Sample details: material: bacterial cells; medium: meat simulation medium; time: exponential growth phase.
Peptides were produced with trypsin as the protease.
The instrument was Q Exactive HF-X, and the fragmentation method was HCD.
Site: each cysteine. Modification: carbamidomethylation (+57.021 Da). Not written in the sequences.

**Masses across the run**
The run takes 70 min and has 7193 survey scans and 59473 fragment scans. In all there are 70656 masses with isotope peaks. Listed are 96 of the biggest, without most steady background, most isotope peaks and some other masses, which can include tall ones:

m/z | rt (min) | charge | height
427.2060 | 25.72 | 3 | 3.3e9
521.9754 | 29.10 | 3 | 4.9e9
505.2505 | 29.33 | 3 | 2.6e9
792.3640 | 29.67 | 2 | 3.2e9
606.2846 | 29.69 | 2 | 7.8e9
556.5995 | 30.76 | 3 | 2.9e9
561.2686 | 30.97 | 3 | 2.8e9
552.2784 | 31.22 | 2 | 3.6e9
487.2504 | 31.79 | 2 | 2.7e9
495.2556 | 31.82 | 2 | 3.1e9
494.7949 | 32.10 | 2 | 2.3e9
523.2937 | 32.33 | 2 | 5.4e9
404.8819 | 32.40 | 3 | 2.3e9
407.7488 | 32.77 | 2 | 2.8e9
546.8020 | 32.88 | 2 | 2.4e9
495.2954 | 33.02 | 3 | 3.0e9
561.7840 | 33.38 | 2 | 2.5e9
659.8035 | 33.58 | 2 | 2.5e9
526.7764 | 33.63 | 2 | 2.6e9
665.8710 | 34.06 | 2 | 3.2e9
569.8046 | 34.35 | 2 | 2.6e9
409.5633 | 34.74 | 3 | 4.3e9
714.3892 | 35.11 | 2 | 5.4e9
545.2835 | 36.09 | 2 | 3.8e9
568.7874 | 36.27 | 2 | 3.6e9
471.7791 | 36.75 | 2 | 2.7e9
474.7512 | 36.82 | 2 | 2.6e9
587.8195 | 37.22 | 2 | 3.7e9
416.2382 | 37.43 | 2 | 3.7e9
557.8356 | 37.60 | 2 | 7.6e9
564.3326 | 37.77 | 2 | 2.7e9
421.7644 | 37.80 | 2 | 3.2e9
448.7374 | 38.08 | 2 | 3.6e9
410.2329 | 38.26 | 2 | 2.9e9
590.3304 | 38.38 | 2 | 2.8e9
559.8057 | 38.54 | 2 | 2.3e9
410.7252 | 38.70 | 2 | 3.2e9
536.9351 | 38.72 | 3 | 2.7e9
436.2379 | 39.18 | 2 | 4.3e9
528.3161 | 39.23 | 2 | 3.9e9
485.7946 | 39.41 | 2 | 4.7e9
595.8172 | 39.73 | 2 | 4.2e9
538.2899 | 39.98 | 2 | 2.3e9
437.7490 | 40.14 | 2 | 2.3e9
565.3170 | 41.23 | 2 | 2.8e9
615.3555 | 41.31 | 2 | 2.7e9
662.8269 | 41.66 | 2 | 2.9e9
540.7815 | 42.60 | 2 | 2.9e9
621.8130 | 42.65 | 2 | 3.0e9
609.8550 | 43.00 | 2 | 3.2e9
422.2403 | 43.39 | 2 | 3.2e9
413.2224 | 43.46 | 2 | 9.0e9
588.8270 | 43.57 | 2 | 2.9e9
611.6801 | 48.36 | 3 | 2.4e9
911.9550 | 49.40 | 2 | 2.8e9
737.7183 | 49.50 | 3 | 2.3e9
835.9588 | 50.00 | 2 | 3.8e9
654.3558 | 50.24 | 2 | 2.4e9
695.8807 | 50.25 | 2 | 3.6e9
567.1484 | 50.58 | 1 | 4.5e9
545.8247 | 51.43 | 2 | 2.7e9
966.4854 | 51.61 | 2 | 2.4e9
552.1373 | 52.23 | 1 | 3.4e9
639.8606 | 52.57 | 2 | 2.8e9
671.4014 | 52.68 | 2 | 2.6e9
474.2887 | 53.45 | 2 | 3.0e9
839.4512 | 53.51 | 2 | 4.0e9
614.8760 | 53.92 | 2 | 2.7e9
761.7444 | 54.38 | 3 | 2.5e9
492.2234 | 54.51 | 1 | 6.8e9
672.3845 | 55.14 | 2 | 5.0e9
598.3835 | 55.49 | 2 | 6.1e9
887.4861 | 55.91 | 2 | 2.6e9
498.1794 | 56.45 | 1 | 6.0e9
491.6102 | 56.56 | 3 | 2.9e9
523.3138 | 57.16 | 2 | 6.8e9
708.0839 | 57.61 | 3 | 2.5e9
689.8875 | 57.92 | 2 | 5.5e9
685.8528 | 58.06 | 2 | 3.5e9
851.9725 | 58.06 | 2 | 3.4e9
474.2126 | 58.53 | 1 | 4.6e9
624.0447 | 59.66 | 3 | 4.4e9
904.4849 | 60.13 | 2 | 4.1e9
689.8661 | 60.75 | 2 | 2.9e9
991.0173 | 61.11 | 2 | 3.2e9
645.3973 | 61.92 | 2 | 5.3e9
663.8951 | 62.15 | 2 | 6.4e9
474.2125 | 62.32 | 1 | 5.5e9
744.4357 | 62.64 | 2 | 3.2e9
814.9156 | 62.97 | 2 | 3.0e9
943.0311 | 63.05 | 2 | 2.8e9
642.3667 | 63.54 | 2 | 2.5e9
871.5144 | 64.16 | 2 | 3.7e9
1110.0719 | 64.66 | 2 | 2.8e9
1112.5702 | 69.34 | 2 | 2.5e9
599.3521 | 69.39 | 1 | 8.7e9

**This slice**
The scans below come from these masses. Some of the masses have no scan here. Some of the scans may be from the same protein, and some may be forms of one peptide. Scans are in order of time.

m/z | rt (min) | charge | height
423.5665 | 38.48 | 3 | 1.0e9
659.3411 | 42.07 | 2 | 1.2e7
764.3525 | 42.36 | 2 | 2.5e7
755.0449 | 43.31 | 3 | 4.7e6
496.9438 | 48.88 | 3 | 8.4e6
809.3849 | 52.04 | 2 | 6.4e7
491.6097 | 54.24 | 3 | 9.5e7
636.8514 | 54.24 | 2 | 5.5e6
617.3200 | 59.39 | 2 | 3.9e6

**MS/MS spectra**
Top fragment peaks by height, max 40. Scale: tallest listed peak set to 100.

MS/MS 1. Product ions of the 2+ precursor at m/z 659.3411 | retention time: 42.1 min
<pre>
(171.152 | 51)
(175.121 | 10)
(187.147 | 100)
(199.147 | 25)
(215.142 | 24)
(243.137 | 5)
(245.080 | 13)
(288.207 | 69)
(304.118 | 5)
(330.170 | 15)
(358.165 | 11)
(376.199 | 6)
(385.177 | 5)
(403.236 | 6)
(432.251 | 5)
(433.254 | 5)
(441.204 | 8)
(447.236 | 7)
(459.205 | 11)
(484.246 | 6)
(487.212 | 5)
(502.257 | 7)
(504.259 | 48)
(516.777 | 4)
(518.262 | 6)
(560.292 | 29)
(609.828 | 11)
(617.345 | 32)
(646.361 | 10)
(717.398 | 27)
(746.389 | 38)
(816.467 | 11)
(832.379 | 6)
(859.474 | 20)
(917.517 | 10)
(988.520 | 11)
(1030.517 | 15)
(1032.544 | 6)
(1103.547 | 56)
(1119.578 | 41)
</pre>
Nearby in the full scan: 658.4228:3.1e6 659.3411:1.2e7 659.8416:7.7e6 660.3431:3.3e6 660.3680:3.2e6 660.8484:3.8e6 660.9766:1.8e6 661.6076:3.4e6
Peak identities: 175.12 = y1; 376.20 = y3; 447.24 = y4; 504.26 = y5; 617.35 = y6; 746.39 = y7; 859.47 = y8; 988.52 = y9; 1103.55 = y10; 215.14 = b2; 330.17 = b3; 441.20 = b4-H2O; 187.15 = a2; 243.14 = internal-EL; 245.08 = internal-DE; 358.17 = internal-IDE; 487.21 = internal-DELE
Best match: TIDELEIGASNR
Certainty: 0.90
From: Cysteine--tRNA ligase (cysS, A0A2R7ZQV7)

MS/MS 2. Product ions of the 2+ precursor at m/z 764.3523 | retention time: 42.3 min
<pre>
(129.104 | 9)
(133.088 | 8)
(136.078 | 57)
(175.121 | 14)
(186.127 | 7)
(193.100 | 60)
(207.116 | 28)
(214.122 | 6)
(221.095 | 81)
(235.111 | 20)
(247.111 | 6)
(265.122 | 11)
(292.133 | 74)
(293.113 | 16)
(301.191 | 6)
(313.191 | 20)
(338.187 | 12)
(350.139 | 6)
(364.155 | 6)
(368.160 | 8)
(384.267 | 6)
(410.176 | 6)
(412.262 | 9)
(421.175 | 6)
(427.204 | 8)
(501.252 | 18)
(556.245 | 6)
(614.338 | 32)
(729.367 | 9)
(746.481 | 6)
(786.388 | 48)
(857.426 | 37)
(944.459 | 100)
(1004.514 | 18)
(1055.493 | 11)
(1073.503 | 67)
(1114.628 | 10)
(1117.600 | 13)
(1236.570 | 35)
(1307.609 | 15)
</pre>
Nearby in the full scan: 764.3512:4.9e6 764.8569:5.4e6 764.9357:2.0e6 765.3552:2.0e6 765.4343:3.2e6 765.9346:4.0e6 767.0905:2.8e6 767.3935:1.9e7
Peak identities: 175.12 = y1; 338.19 = y2; 501.25 = y3; 614.34 = y4; 729.37 = y5; 786.39 = y6; 857.43 = y7; 944.46 = y8; 1073.50 = y9; 1236.57 = y10; 1307.61 = y11; 221.10 = b2; 292.13 = b3; 1055.49 = y9-H2O; 193.10 = a2; 207.12 = internal-YA-CO; 235.11 = internal-YA; 364.16 = internal-AYE; 136.08 = Y immonium
Best match: GYAYESAGDIYYR
Certainty: 0.99
From: Cysteine--tRNA ligase (cysS, A0A2R7ZQV7)
Probably mixed in: VVNVIGNGNVSTDIK [z=2] - 313.19 = b3; 412.26 = b4; 1004.51 = y10; 1117.60 = y11

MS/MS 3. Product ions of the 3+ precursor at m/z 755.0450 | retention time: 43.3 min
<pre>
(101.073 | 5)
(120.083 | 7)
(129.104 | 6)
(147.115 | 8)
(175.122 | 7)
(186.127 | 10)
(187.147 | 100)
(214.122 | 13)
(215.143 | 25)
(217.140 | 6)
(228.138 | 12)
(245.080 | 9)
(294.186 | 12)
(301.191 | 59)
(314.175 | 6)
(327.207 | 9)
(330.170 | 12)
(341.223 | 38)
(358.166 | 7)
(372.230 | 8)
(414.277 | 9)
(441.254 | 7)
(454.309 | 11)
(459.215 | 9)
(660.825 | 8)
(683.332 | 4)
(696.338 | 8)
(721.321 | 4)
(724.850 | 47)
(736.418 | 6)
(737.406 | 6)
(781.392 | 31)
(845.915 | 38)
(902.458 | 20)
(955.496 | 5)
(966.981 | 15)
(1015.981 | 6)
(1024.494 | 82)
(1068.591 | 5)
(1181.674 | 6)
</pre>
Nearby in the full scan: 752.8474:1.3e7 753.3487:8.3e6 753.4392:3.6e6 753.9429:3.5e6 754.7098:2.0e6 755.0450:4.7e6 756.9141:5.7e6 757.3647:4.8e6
Peak identities: 175.12 = y1; 721.32 = y6; 660.83 = y11 2+; 696.34 = y12 2+; 724.85 = y13 2+; 781.39 = y14 2+; 845.92 = y15 2+; 902.46 = y16 2+; 966.98 = y17 2+; 1024.49 = y18 2+; 215.14 = b2; 330.17 = b3; 459.22 = b4; 1015.98 = y18-NH3 2+; 683.33 = b6-H2O; 187.15 = a2; 245.08 = internal-DE; 358.17 = internal-IDE
Best match: TIDELEIGASNRLESSENER at M+1
Certainty: 0.90
From: Cysteine--tRNA ligase (cysS, A0A2R7ZQV7)

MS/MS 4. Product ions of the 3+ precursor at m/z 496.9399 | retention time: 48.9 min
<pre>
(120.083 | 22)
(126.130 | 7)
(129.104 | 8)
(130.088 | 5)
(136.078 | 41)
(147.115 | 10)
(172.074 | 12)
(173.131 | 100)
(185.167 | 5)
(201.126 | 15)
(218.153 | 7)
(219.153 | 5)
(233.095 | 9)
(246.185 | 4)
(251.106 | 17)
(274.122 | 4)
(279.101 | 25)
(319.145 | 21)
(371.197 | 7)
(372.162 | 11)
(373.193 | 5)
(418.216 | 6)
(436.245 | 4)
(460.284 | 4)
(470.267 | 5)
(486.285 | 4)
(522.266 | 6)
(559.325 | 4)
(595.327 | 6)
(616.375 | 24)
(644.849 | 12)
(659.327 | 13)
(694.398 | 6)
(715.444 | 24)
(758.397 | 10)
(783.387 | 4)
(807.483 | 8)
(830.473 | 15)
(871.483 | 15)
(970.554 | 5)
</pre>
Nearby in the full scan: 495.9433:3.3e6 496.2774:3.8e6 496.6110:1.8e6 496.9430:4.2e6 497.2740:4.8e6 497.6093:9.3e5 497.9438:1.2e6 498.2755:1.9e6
Peak identities: 147.12 = y1; 522.27 = y4; 659.33 = y5; 758.40 = y6; 871.48 = y7; 436.25 = y7 2+; 970.55 = y8; 644.85 = y11 2+; 201.13 = b2; 129.10 = y1-H2O; 130.09 = y1-NH3; 595.33 = y5-CH4SO; 694.40 = y6-CH4SO; 807.48 = y7-CH4SO; 173.13 = a2; 172.07 = internal-GN; 319.15 = internal-GNF; 418.22 = internal-GNFV; 120.08 = F immonium
Best match: SLGNFVLVHDM[+15.9949]IK
Certainty: 0.99
From: Cysteine--tRNA ligase (cysS, A0A2R7ZQV7)

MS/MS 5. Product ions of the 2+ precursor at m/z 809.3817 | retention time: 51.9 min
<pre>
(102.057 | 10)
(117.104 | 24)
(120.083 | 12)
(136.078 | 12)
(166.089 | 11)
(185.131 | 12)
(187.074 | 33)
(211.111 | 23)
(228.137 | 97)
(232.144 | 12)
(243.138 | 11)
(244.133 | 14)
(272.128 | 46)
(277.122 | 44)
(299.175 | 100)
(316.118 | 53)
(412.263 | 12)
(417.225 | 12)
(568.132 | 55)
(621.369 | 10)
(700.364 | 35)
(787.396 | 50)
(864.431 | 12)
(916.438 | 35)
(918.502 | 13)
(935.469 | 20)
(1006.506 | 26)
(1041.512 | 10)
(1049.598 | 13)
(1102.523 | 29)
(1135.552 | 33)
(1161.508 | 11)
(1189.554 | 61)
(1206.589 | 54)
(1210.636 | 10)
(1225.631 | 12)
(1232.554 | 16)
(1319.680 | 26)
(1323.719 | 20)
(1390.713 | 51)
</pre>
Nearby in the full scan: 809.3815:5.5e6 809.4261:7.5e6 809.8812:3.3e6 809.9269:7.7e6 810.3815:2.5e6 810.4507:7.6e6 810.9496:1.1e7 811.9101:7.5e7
Peak identities: 232.14 = y2; 417.23 = y4; 700.36 = y6; 787.40 = y7; 916.44 = y8; 1102.52 = y9; 1189.55 = y10; 187.07 = b2; 316.12 = b3; 102.06 = E immonium
Best match: ADEISWESPWGQGR
Certainty: 0.99
From: Cysteine--tRNA ligase (cysS, A0A2R7ZQV7)

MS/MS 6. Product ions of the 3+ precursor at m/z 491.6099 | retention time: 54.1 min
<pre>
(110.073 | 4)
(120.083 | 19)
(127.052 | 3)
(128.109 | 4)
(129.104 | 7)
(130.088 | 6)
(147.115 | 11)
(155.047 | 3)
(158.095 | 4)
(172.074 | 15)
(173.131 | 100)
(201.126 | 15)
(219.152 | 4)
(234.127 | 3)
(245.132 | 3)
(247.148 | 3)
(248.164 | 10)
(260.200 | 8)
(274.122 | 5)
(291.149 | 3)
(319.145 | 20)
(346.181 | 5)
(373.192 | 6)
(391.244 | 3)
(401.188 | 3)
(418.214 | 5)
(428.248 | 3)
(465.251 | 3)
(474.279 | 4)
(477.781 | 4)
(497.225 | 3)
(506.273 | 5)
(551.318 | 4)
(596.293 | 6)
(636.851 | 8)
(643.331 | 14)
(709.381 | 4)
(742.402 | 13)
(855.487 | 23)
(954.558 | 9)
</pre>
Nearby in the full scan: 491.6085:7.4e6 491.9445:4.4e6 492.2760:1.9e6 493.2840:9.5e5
Against scan 4, this peptide measures about 15.99 Da lighter. Recurring here: that scan's b2 and y1. Shifted by that mass, divided by the ion's charge: scan 4's y4 to 506.27, y5 to 643.33, y6 to 742.40, y7 to 855.49, y7 2+ to 428.25.
Peak identities: 147.12 = y1; 260.20 = y2; 391.24 = y3; 506.27 = y4; 643.33 = y5; 742.40 = y6; 855.49 = y7; 428.25 = y7 2+; 954.56 = y8; 477.78 = y8 2+; 551.32 = y9 2+; 636.85 = y11 2+; 201.13 = b2; 129.10 = y1-H2O; 130.09 = y1-NH3; 173.13 = a2; 172.07 = internal-GN; 219.15 = internal-FV-CO; 247.15 = internal-FV; 319.15 = internal-GNF; 418.21 = internal-GNFV; 465.25 = internal-LVHD; 474.28 = internal-NFVL; 497.23 = internal-HDMI; 110.07 = H immonium; 120.08 = F immonium
Best match: SLGNFVLVHDMIK
Certainty: 0.99
From: Cysteine--tRNA ligase (cysS, A0A2R7ZQV7)

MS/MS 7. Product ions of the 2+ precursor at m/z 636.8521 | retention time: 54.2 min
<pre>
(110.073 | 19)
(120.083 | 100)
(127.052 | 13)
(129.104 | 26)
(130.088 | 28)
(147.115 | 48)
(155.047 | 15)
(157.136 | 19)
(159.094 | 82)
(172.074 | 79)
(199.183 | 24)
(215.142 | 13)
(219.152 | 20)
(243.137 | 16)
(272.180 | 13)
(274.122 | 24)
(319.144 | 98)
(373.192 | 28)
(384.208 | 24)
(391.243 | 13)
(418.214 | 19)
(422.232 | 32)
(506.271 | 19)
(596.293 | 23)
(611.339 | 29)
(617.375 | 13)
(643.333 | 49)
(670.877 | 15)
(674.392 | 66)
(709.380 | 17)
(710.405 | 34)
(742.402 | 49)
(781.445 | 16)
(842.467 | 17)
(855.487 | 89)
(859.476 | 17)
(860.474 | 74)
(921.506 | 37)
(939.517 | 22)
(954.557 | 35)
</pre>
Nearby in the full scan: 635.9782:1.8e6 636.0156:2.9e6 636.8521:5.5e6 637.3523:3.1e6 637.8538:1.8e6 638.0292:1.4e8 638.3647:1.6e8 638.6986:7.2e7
Compared with scan 6, this peptide measures about 200.12 Da lighter. The two peak together, so the shorter may have broken off the longer in the ion source. Shared peaks include scan 6's y1, y3, y4, y5, y6, y7 and y8.
Peak identities: 147.12 = y1; 391.24 = y3; 506.27 = y4; 643.33 = y5; 742.40 = y6; 855.49 = y7; 954.56 = y8; 172.07 = b2; 319.14 = b3; 418.21 = b4; 129.10 = y1-H2O; 130.09 = y1-NH3; 155.05 = b2-NH3; 110.07 = H immonium; 120.08 = F immonium
Best match: GNFVLVHDMIK
Certainty: 0.99
From: Cysteine--tRNA ligase (cysS, A0A2R7ZQV7)

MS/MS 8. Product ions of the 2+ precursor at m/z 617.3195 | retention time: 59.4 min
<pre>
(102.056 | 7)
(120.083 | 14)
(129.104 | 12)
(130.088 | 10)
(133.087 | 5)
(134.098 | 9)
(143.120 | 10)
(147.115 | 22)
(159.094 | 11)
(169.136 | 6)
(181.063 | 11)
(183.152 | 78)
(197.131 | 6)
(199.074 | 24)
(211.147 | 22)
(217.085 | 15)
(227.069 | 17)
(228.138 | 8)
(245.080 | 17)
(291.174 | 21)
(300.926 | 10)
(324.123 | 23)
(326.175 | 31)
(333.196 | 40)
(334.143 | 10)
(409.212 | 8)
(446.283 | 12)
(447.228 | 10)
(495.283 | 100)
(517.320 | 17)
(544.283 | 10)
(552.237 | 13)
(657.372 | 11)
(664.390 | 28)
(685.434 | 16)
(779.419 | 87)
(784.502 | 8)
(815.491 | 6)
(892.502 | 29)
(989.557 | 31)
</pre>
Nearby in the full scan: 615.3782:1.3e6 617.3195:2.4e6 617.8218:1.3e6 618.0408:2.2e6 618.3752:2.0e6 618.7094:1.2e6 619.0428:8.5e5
Peak identities: 147.12 = y1; 333.20 = y2; 446.28 = y3; 517.32 = y4; 664.39 = y5; 779.42 = y6; 892.50 = y7; 989.56 = y8; 495.28 = y8 2+; 245.08 = b2; 129.10 = y1-H2O; 130.09 = y1-NH3; 544.28 = y9-NH3 2+; 227.07 = b2-H2O; 324.12 = b3-H2O; 552.24 = b5-H2O; 102.06 = a1; 217.09 = a2; 183.15 = internal-PI-CO; 211.15 = internal-PI; 326.18 = internal-DPI; 334.14 = internal-DFA; 447.23 = internal-IDFA; 657.37 = internal-PIDFAL; 120.08 = F immonium; 159.09 = W immonium
Best match: EDPIDFALWK
Certainty: 0.99
From: Cysteine--tRNA ligase (cysS, A0A2R7ZQV7)

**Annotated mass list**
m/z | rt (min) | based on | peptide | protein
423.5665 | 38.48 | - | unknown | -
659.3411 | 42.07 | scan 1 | TIDELEIGASNR | cysS
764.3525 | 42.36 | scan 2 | GYAYESAGDIYYR | cysS
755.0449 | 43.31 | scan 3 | TIDELEIGASNRLESSENER at M+1 | cysS
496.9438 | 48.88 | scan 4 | SLGNFVLVHDM[+15.9949]IK | cysS
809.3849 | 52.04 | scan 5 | ADEISWESPWGQGR | cysS
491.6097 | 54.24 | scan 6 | SLGNFVLVHDMIK | cysS
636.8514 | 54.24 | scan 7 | GNFVLVHDMIK | cysS
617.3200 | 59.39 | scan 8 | EDPIDFALWK | cysS

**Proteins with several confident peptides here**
- Scans 1, 2, 3, 4, 5, 6, 7 and 8: 7 peptides of Cysteine--tRNA ligase (cysS, A0A2R7ZQV7). These scans cover residues 132-144, 158-177, 179-188, 192-205 and 275-287 of its 471 residues.